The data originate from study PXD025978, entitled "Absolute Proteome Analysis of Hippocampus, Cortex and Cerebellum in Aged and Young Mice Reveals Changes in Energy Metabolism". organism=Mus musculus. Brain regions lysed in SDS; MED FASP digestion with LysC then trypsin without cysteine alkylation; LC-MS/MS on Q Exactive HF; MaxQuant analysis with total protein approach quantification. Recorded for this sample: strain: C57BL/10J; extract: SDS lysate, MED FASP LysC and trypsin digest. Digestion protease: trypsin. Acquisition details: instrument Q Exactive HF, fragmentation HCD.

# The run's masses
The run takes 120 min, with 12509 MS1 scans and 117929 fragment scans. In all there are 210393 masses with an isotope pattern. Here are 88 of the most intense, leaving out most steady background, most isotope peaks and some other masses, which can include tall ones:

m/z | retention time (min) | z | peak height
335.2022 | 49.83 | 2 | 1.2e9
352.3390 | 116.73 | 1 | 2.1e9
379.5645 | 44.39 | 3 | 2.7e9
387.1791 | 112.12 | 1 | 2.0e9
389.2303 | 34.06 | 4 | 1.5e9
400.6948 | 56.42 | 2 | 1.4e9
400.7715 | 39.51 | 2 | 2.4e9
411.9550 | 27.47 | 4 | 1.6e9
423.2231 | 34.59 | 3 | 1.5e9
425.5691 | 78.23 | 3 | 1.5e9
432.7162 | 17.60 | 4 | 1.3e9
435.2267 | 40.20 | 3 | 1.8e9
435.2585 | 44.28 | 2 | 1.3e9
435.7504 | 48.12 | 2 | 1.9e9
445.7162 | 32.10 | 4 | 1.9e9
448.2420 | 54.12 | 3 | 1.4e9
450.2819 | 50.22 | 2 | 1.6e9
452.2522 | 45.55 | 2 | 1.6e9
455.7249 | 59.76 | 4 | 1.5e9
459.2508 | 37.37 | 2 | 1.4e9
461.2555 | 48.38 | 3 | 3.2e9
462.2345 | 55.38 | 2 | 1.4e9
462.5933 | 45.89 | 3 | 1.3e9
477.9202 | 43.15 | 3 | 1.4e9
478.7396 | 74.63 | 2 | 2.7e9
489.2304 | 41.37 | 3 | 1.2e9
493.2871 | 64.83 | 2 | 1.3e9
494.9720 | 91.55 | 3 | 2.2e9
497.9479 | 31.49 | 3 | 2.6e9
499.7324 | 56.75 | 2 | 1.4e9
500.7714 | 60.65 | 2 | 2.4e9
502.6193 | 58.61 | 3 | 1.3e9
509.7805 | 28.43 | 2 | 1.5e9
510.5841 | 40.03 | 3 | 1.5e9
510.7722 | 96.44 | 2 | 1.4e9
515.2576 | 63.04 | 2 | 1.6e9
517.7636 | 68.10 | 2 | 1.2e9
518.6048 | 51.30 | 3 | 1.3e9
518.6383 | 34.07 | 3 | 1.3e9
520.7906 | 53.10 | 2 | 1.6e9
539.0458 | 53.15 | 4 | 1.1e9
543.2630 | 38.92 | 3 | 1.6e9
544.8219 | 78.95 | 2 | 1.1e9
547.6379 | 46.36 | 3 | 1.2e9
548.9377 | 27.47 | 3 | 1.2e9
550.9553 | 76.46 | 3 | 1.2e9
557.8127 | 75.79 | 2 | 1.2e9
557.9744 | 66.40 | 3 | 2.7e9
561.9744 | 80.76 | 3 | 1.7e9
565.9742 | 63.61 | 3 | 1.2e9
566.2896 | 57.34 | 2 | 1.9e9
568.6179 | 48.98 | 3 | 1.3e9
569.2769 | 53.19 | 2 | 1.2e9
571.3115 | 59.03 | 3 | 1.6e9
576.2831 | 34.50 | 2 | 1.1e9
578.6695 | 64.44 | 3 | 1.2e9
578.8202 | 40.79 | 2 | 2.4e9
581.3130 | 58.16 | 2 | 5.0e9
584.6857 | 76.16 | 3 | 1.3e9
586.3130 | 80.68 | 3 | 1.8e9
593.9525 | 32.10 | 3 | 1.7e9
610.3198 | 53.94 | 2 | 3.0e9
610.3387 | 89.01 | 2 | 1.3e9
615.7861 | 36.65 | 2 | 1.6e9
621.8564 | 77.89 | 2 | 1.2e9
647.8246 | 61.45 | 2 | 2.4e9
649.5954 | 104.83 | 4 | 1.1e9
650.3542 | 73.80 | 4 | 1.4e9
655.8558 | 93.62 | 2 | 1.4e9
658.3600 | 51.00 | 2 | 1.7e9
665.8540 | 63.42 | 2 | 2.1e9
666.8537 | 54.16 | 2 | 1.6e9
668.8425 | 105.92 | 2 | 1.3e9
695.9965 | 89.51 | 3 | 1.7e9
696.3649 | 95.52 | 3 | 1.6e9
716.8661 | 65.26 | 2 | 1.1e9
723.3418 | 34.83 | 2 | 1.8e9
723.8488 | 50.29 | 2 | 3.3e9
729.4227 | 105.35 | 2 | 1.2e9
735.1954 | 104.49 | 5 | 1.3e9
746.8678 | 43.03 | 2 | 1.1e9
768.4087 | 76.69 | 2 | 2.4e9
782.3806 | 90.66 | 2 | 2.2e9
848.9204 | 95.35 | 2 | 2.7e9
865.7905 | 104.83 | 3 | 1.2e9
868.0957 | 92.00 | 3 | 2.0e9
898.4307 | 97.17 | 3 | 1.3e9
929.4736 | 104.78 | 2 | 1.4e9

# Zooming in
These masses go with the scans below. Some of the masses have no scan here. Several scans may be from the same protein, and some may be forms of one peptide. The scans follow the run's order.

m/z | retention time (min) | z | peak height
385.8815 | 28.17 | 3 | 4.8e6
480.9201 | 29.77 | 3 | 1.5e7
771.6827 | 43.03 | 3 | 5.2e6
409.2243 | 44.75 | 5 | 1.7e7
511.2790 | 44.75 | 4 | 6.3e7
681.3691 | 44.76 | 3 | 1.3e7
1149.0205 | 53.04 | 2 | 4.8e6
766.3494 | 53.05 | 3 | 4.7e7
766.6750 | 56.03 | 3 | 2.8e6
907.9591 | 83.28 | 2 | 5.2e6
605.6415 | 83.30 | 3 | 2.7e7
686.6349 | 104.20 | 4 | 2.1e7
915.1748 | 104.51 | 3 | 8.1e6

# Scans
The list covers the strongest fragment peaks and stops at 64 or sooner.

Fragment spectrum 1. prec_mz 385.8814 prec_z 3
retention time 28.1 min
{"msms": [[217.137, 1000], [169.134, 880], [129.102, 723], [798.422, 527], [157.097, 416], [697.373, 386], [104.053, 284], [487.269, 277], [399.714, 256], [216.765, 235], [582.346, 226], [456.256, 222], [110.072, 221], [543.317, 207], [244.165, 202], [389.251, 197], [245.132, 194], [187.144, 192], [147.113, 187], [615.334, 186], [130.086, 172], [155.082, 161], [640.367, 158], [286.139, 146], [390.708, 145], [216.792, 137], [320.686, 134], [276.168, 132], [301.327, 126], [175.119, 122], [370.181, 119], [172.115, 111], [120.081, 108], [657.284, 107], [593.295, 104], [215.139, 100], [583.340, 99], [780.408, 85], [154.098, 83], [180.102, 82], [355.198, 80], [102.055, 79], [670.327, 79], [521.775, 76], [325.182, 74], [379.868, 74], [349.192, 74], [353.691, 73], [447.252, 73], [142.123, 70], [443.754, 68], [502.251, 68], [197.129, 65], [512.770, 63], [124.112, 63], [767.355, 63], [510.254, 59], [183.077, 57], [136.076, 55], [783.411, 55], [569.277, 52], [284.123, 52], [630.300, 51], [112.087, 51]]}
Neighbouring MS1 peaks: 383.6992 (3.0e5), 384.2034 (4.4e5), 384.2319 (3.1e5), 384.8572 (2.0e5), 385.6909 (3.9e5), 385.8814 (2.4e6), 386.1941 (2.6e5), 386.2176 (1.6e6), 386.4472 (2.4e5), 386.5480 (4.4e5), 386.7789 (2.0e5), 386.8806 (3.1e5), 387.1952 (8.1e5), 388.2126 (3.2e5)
Peak labels: 147.113 (y1); 582.346 (y5); 697.373 (y6); 349.192 (y6²⁺); 798.422 (y7); 399.714 (y7²⁺); 456.256 (y8²⁺); 521.775 (y9²⁺); 245.132 (b2); 129.102 (y1-H2O); 130.086 (y1-NH3); 780.408 (y7-H2O); 390.708 (y7-H2O²⁺); 447.252 (y8-H2O²⁺); 512.770 (y9-H2O²⁺); 217.137 (a2); 104.053 (imm. M); 110.072 (imm. H); 112.087 (imm. R-NH3)
Best match: LMITDAARHK
How sure: 0.99

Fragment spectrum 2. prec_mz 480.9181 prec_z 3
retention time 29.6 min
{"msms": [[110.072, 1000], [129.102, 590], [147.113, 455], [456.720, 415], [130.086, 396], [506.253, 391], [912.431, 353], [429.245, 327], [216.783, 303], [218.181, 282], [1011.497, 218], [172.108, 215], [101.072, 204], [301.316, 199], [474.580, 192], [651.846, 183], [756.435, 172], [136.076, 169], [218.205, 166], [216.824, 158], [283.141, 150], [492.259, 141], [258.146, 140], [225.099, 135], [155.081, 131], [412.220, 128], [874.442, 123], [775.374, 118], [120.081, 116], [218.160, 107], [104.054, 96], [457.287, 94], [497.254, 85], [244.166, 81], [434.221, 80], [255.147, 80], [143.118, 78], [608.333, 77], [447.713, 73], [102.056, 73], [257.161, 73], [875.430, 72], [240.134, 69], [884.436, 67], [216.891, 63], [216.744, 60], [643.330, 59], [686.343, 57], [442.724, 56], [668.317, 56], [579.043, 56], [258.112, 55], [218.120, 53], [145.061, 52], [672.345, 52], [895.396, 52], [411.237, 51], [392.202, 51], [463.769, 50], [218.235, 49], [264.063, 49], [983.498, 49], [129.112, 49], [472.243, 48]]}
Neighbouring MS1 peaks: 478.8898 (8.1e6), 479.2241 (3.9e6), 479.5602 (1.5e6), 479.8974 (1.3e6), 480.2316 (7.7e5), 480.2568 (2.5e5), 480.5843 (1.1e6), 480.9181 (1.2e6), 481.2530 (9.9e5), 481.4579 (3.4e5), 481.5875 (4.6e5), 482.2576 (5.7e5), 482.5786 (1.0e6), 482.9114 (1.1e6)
Peak labels: 147.113 (y1); 429.245 (y4); 608.333 (y11²⁺); 651.846 (y12²⁺); 225.099 (b2); 686.343 (b6); 392.202 (b7²⁺); 912.431 (b8); 456.720 (b8²⁺); 1011.497 (b9); 506.253 (b9²⁺); 129.102 (y1-H2O); 130.086 (y1-NH3); 257.161 (y2-H2O); 258.146 (y2-NH3); 411.237 (y4-H2O); 412.220 (y4-NH3); 643.330 (y12-NH3²⁺); 434.221 (b4-H2O); 668.317 (b6-H2O); 895.396 (b8-NH3); 447.713 (b8-H2O²⁺); 497.254 (b9-H2O²⁺); 884.436 (a8); 474.580 (p-H2O³⁺); 155.081 (int. PG); 283.141 (int. PGQ); 101.072 (imm. Q); 102.056 (imm. E); 110.072 (imm. H); 120.081 (imm. F); 129.112 (imm. R)
Best match: HSARFSPEVPGQK selected as M+1
How sure: 0.99

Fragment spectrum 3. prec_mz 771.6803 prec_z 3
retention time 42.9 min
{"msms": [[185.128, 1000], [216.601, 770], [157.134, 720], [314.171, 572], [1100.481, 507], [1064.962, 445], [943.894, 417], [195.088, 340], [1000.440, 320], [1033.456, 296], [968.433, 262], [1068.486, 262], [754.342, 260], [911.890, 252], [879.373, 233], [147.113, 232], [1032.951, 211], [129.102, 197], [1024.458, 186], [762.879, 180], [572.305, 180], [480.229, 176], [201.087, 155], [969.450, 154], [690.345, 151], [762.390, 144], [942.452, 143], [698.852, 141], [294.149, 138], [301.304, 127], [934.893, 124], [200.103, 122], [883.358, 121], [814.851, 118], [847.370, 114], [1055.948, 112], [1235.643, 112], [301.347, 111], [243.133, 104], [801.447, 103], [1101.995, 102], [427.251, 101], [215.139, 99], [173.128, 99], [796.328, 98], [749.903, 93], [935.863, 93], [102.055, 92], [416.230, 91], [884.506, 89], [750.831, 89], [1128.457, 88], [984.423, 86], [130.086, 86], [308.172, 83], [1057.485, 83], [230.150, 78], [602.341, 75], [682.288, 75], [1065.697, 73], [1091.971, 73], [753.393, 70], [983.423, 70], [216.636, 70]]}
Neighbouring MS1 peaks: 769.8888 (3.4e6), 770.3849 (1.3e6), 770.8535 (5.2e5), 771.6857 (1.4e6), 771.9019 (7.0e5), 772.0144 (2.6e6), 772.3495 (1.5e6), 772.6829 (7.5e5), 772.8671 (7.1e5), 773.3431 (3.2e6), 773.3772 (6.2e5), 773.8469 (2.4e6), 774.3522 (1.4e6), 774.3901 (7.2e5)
Peak labels: 147.113 (y1); 294.149 (y2); 480.229 (y3); 682.288 (y5); 796.328 (y6); 883.358 (y7); 984.423 (y8); 1128.457 (y10); 814.851 (y14²⁺); 879.373 (y15²⁺); 943.894 (y16²⁺); 1000.440 (y17²⁺); 1064.962 (y18²⁺); 1100.481 (y19²⁺); 185.128 (b2); 314.171 (b3); 427.251 (b4); 129.102 (y1-H2O); 130.086 (y1-NH3); 230.150 (y2-CH4SO); 416.230 (y3-CH4SO); 847.370 (y15-CH4SO²⁺); 911.890 (y16-CH4SO²⁺); 934.893 (y16-H2O²⁺); 968.433 (y17-CH4SO²⁺); 1032.951 (y18-CH4SO²⁺); 1055.948 (y18-H2O²⁺); 1091.971 (y19-NH3²⁺); 750.831 (b14-NH3²⁺); 157.134 (a2); 201.087 (int. AE); 215.139 (int. EL-CO); 243.133 (int. EL); 102.055 (imm. E); 1033.456 (y18-CH4SO²⁺ 13C)
Best match: IAELEEERSQGSTSNSDWM(ox)K
How sure: 0.99

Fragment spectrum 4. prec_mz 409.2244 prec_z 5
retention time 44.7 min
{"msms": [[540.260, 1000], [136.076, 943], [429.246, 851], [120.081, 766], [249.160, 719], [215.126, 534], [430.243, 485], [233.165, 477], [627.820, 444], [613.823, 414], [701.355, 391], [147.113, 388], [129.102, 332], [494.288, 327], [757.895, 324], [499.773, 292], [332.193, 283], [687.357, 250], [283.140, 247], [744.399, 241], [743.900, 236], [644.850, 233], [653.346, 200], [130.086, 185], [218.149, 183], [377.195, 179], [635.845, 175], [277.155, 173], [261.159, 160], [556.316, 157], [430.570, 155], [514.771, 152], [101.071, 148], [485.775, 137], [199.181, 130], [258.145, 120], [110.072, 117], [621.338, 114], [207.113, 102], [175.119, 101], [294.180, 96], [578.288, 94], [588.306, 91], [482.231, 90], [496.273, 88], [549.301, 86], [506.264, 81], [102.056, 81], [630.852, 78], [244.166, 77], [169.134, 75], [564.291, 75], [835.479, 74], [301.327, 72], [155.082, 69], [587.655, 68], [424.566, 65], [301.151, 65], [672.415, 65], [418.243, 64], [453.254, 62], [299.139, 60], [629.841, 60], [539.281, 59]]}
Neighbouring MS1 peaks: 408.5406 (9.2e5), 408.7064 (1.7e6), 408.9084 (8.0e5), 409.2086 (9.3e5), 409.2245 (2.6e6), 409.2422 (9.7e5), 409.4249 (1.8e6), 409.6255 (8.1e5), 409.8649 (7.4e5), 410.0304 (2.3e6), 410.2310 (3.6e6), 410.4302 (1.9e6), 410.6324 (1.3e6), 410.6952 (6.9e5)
Peak labels: 147.113 (y1); 332.193 (y3); 429.246 (y4); 215.126 (y4²⁺); 261.159 (b2); 644.850 (b11²⁺); 757.895 (b13²⁺); 129.102 (y1-H2O); 130.086 (y1-NH3); 258.145 (y2-NH3); 564.291 (y10-NH3²⁺); 635.845 (b11-H2O²⁺); 233.165 (a2); 283.140 (int. PGQ); 101.071 (imm. Q); 102.056 (imm. E); 110.072 (imm. H); 120.081 (imm. F)
Best match: LFVSRHSARFSPEVPGQK
How sure: 0.90

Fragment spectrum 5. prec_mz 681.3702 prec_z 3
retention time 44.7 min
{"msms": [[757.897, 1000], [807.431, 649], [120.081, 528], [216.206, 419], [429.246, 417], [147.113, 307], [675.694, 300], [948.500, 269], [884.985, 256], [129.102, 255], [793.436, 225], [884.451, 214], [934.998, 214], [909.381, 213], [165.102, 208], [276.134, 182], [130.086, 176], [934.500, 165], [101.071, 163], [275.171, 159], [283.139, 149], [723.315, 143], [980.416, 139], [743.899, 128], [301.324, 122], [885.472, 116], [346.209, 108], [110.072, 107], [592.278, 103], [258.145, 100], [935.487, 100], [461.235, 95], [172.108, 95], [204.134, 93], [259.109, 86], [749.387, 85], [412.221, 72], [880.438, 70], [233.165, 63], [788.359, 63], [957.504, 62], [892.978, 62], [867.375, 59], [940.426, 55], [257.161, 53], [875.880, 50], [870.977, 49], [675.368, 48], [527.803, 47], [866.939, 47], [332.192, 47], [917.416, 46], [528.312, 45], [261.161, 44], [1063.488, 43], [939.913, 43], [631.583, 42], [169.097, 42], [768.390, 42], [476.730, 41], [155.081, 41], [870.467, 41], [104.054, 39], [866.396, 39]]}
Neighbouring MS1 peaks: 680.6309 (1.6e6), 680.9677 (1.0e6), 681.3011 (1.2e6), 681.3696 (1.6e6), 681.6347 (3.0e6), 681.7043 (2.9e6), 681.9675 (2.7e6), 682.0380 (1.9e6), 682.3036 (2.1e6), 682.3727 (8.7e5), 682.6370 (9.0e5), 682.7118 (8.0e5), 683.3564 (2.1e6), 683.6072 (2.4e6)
The same neutral mass as scan 4, in a different charge state and at about the same time. Recurring here: that scan's b2, b13²⁺, y1, y3 and y4.
Peak labels: 147.113 (y1); 275.171 (y2); 332.192 (y3); 429.246 (y4); 528.312 (y5); 261.161 (b2); 527.803 (b9²⁺); 757.897 (b13²⁺); 807.431 (b14²⁺); 948.500 (b17²⁺); 129.102 (y1-H2O); 130.086 (y1-NH3); 257.161 (y2-H2O); 258.145 (y2-NH3); 412.221 (y4-NH3); 749.387 (b13-NH3²⁺); 233.165 (a2); 675.368 (p-H2O³⁺); 675.694 (p-NH3³⁺); 155.081 (int. PG); 283.139 (int. PGQ); 101.071 (imm. Q); 110.072 (imm. H); 120.081 (imm. F)
Best match: LFVSRHSARFSPEVPGQK
How sure: 0.90

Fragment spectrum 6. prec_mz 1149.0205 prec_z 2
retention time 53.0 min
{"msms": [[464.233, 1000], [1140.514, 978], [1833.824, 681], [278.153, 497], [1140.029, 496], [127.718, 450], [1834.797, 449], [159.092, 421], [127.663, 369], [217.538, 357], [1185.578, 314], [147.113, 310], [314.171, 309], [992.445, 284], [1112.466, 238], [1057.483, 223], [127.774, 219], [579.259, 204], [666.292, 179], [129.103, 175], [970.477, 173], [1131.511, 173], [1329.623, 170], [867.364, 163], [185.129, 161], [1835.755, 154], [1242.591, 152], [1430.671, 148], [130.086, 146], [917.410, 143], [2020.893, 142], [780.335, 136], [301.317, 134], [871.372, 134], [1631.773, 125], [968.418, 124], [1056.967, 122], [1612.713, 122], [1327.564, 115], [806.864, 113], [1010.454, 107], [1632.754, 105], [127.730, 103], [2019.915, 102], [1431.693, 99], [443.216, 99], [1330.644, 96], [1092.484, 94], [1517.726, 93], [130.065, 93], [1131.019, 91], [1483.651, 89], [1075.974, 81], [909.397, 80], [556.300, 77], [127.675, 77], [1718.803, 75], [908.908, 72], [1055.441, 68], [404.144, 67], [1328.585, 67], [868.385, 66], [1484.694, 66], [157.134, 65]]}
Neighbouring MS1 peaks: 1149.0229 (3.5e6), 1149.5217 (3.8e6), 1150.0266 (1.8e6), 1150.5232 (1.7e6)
Against scan 3, the neutral mass is about 15.99 Da lighter. Shared peaks include scan 3's b2, b3 and y1. Shifted by that mass: that scan's y2 to 278.153, y3 to 464.233, y5 to 666.292, y6 to 780.335, y7 to 867.364.
Peak labels: 147.113 (y1); 278.153 (y2); 464.233 (y3); 579.259 (y4); 666.292 (y5); 780.335 (y6); 867.364 (y7); 968.418 (y8); 1055.441 (y9); 1112.466 (y10); 1327.564 (y12); 1483.651 (y13); 1612.713 (y14); 806.864 (y14²⁺); 871.372 (y15²⁺); 992.445 (y17²⁺); 1056.967 (y18²⁺); 1092.484 (y19²⁺); 185.129 (b2); 314.171 (b3); 556.300 (b5); 970.477 (b8); 1185.578 (b10); 1242.591 (b11); 1329.623 (b12); 1430.671 (b13); 1517.726 (b14); 1631.773 (b15); 1718.803 (b16); 1833.824 (b17); 917.410 (b17²⁺); 2019.915 (b18); 1010.454 (b18²⁺); 1075.974 (b19²⁺); 129.103 (y1-H2O); 130.086 (y1-NH3); 908.908 (b17-NH3²⁺); 157.134 (a2); 1140.029 (p-H2O²⁺); 1140.514 (p-NH3²⁺); 404.144 (int. SNSD); 443.216 (int. AELE); 159.092 (imm. W)
Best match: IAELEEERSQGSTSNSDWMK
How sure: 0.99

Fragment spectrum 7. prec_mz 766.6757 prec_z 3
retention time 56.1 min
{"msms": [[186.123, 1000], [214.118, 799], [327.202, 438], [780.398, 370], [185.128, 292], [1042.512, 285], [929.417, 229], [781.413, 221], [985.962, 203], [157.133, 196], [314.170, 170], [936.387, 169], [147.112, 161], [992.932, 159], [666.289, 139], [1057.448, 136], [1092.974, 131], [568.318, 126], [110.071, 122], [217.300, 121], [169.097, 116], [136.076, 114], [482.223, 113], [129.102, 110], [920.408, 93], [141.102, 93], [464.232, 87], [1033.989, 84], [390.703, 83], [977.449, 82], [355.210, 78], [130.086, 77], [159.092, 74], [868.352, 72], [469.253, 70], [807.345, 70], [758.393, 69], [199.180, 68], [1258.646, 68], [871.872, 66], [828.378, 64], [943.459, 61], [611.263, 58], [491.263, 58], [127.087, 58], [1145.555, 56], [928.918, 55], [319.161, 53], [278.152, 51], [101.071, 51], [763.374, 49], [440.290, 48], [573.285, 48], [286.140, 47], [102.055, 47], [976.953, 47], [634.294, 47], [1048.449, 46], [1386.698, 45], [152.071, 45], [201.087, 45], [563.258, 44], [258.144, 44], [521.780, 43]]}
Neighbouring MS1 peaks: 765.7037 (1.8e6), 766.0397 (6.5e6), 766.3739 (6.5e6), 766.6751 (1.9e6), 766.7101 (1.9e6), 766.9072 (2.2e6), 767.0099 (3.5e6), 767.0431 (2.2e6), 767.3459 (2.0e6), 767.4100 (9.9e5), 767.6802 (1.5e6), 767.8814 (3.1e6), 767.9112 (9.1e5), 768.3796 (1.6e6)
Relative to scan 6, the neutral mass is about 0.98 Da heavier. Recurring here: scan 6's b2, b3, y1, y2, y3 and y5. Shifted by that mass, divided by the ion's charge: scan 6's y7 to 868.352, y14²⁺ to 807.345, y15²⁺ to 871.872, y17²⁺ to 992.932, y18²⁺ to 1057.448.
Peak labels: 147.112 (y1); 278.152 (y2); 464.232 (y3); 666.289 (y5); 868.352 (y7); 807.345 (y14²⁺); 871.872 (y15²⁺); 936.387 (y16²⁺); 992.932 (y17²⁺); 1057.448 (y18²⁺); 1092.974 (y19²⁺); 185.128 (b2); 314.170 (b3); 129.102 (y1-H2O); 130.086 (y1-NH3); 1048.449 (y18-H2O²⁺); 157.133 (a2); 101.071 (imm. Q); 102.055 (imm. E); 159.092 (imm. W)
Best match: IAELEEERSQGSTSN(deam)SDWMK
How sure: 0.95

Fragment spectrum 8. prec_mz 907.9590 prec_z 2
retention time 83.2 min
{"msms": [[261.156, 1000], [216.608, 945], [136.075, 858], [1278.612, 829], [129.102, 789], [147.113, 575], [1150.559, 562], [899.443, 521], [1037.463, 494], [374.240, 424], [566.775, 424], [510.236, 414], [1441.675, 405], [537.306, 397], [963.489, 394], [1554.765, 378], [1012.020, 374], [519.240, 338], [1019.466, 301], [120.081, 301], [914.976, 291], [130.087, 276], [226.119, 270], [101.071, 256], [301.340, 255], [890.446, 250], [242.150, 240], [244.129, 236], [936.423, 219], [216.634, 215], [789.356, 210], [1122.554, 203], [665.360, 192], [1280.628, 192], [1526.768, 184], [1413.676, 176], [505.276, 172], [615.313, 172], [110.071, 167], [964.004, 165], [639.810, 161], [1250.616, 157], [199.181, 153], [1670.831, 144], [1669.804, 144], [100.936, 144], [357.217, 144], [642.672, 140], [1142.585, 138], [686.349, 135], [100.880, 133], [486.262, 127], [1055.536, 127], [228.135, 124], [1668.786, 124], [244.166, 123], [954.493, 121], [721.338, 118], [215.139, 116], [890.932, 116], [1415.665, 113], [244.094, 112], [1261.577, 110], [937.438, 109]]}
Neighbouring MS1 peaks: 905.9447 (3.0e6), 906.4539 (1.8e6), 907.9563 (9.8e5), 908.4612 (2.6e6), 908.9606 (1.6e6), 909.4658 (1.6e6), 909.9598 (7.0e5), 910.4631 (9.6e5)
Peak labels: 147.113 (y1); 261.156 (y2); 374.240 (y3); 537.306 (y4); 665.360 (y5); 486.262 (b4); 615.313 (b5); 686.349 (b6); 789.356 (b7); 936.423 (b8); 1037.463 (b9); 519.240 (b9²⁺); 1150.559 (b10); 1278.612 (b11); 639.810 (b11²⁺); 1441.675 (b12); 721.338 (b12²⁺); 1554.765 (b13); 1668.786 (b14); 129.102 (y1-H2O); 130.087 (y1-NH3); 244.129 (y2-NH3); 357.217 (y3-NH3); 505.276 (y8-NH3²⁺); 1019.466 (b9-H2O); 510.236 (b9-H2O²⁺); 566.775 (b10-H2O²⁺); 1261.577 (b11-NH3); 1122.554 (a10); 1250.616 (a11); 1413.676 (a12); 1526.768 (a13); 899.443 (p-NH3²⁺); 215.139 (int. TL); 228.135 (int. LN); 242.150 (int. LQ); 101.071 (imm. Q); 120.081 (imm. F); 136.075 (imm. Y)
Best match: RSIEEACFTLQYLNK
How sure: 0.99

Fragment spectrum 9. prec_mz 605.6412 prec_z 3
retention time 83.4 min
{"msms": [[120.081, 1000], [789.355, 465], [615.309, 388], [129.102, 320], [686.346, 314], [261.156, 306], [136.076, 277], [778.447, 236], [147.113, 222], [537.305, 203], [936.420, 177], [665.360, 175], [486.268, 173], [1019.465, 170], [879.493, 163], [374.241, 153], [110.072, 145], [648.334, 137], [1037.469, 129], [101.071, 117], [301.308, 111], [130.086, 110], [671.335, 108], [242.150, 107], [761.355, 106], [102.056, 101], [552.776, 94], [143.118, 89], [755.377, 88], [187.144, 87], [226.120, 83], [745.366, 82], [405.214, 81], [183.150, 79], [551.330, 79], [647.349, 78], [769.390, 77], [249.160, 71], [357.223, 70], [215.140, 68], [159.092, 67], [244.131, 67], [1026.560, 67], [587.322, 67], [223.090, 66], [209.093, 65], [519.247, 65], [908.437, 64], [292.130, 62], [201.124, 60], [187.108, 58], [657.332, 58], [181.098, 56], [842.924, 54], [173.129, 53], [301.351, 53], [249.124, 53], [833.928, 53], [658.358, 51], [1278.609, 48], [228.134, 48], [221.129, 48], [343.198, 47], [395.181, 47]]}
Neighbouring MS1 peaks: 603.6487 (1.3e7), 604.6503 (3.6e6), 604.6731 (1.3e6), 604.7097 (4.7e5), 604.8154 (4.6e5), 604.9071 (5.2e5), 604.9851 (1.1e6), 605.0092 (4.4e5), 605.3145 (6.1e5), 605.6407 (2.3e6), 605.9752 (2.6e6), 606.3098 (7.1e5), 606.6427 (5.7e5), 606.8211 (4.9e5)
The same neutral mass as scan 8, at another charge and at about the same time. Shared peaks include scan 8's b9, b9²⁺, b11, y1, y2, y3, y4 and y5.
Peak labels: 147.113 (y1); 261.156 (y2); 374.241 (y3); 537.305 (y4); 665.360 (y5); 778.447 (y6); 879.493 (y7); 1026.560 (y8); 357.223 (b3); 486.268 (b4); 615.309 (b5); 686.346 (b6); 789.355 (b7); 395.181 (b7²⁺); 936.420 (b8); 1037.469 (b9); 519.247 (b9²⁺); 1278.609 (b11); 129.102 (y1-H2O); 130.086 (y1-NH3); 244.131 (y2-NH3); 648.334 (y5-NH3); 1019.465 (b9-H2O); 173.129 (int. SI-CO); 187.144 (int. TL-CO); 201.124 (int. SI); 215.140 (int. TL); 221.129 (int. FT-CO); 228.134 (int. LN); 242.150 (int. LQ); 249.124 (int. FT); 292.130 (int. QY); 343.198 (int. TLQ); 405.214 (int. LQY); 101.071 (imm. Q); 102.056 (imm. E); 120.081 (imm. F); 136.076 (imm. Y)
Best match: RSIEEACFTLQYLNK
How sure: 0.99

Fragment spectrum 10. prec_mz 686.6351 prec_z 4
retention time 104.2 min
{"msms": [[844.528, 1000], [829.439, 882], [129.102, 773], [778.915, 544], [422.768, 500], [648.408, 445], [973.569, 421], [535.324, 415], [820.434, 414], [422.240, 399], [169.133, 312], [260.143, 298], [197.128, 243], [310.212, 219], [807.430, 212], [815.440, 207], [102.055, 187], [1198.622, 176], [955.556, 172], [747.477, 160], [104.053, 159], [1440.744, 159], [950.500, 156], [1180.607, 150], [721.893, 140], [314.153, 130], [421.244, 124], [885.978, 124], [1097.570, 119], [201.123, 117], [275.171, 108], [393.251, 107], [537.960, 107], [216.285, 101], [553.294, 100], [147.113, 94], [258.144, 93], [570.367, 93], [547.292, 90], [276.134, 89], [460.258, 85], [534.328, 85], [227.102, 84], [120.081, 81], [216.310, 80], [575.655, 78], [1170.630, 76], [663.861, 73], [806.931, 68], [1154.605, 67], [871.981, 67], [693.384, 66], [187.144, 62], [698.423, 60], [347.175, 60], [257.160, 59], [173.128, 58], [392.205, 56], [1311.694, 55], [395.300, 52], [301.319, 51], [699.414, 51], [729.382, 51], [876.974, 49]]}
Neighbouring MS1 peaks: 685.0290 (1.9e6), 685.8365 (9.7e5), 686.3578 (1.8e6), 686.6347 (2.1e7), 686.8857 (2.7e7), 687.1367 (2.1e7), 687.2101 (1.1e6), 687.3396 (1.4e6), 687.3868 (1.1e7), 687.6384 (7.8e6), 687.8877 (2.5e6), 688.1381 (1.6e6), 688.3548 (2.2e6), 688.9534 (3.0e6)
Peak labels: 147.113 (y1); 275.171 (y2); 422.240 (y3); 535.324 (y4); 648.408 (y5); 747.477 (y6); 844.528 (y7); 422.768 (y7²⁺); 973.569 (y8); 201.123 (b2); 460.258 (b4); 392.205 (b7²⁺); 693.384 (b12²⁺); 721.893 (b13²⁺); 778.915 (b14²⁺); 829.439 (b15²⁺); 553.294 (b15³⁺); 885.978 (b16²⁺); 950.500 (b17²⁺); 129.102 (y1-H2O); 257.160 (y2-H2O); 258.144 (y2-NH3); 955.556 (y8-H2O); 314.153 (b3-H2O); 820.434 (b15-H2O²⁺); 876.974 (b16-H2O²⁺); 173.128 (a2); 169.133 (int. PV-CO); 197.128 (int. PV); 227.102 (int. PE); 260.143 (int. MK); 276.134 (int. FQ); 310.212 (int. PVI); 347.175 (int. SMK); 570.367 (int. PVILF); 698.423 (int. PVILFQ); 102.055 (imm. E); 104.053 (imm. M); 120.081 (imm. F)
Best match: LSMKPEPLFRSVGNTIEPVILFQK
How sure: 0.99

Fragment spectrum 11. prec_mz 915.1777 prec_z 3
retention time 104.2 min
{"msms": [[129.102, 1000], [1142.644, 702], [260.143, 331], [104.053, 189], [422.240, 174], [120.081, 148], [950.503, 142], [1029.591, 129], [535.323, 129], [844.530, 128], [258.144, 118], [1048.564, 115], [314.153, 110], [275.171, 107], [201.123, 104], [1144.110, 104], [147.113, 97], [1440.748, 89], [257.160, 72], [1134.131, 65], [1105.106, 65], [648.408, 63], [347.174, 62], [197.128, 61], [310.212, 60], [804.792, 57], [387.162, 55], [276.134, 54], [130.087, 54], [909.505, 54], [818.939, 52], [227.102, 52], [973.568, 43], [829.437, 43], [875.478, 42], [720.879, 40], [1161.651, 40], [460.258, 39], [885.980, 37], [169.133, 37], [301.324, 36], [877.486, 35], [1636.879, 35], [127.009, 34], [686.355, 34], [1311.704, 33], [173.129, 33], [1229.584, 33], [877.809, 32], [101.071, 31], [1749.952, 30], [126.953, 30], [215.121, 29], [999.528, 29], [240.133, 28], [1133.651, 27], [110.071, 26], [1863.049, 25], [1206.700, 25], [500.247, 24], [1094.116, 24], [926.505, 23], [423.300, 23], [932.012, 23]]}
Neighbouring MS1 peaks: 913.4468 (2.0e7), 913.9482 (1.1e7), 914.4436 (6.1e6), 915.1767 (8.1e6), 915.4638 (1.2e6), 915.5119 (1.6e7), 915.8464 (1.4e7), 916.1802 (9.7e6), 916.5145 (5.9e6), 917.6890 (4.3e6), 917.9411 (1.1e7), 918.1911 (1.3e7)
The same neutral mass as scan 10, in a different charge state and at about the same time. The peaks in common include that scan's b17²⁺, y1, y2, y3, y4, y5, y7 and y8.
Peak labels: 147.113 (y1); 275.171 (y2); 422.240 (y3); 535.323 (y4); 648.408 (y5); 844.530 (y7); 973.568 (y8); 1029.591 (y18²⁺); 1094.116 (y19²⁺); 1142.644 (y20²⁺); 804.792 (y21³⁺); 877.486 (y23³⁺); 201.123 (b2); 460.258 (b4); 686.355 (b6); 829.437 (b15²⁺); 885.980 (b16²⁺); 950.503 (b17²⁺); 1048.564 (b19²⁺); 1105.106 (b20²⁺); 1161.651 (b21²⁺); 129.102 (y1-H2O); 130.087 (y1-NH3); 257.160 (y2-H2O); 258.144 (y2-NH3); 1134.131 (y20-NH3²⁺); 314.153 (b3-H2O); 173.129 (a2); 909.505 (p-NH3³⁺); 169.133 (int. PV-CO); 197.128 (int. PV); 227.102 (int. PE); 260.143 (int. MK); 276.134 (int. FQ); 310.212 (int. PVI); 347.174 (int. SMK); 423.300 (int. PVIL); 101.071 (imm. Q); 104.053 (imm. M); 120.081 (imm. F)
Best match: LSMKPEPLFRSVGNTIEPVILFQK
How sure: 0.99

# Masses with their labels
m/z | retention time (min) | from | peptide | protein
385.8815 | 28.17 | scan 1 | LMITDAARHK | Map1b
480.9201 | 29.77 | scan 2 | HSARFSPEVPGQK selected as M+1 | Map1b
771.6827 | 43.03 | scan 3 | IAELEEERSQGSTSNSDWM(ox)K | Map1b
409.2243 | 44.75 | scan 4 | LFVSRHSARFSPEVPGQK | Map1b
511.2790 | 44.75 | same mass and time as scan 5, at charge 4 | LFVSRHSARFSPEVPGQK | Map1b
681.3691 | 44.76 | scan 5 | LFVSRHSARFSPEVPGQK | Map1b
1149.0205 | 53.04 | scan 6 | IAELEEERSQGSTSNSDWMK | Map1b
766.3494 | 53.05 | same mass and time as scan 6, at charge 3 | IAELEEERSQGSTSNSDWMK | Map1b
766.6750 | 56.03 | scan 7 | IAELEEERSQGSTSN(deam)SDWMK | Map1b
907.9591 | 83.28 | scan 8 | RSIEEACFTLQYLNK | Map1b
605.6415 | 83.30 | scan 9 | RSIEEACFTLQYLNK | Map1b
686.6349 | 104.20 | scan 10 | LSMKPEPLFRSVGNTIEPVILFQK | Map1b
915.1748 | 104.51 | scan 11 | LSMKPEPLFRSVGNTIEPVILFQK | Map1b

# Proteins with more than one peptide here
- Scans 1, 2, 3, 4, 5, 6, 7, 8, 9, 10 and 11: 6 peptides of Microtubule-associated protein 1B (Map1b, P14873). These scans cover residues 81-98, 126-135, 328-347 and 376-414 of its 2464 residues.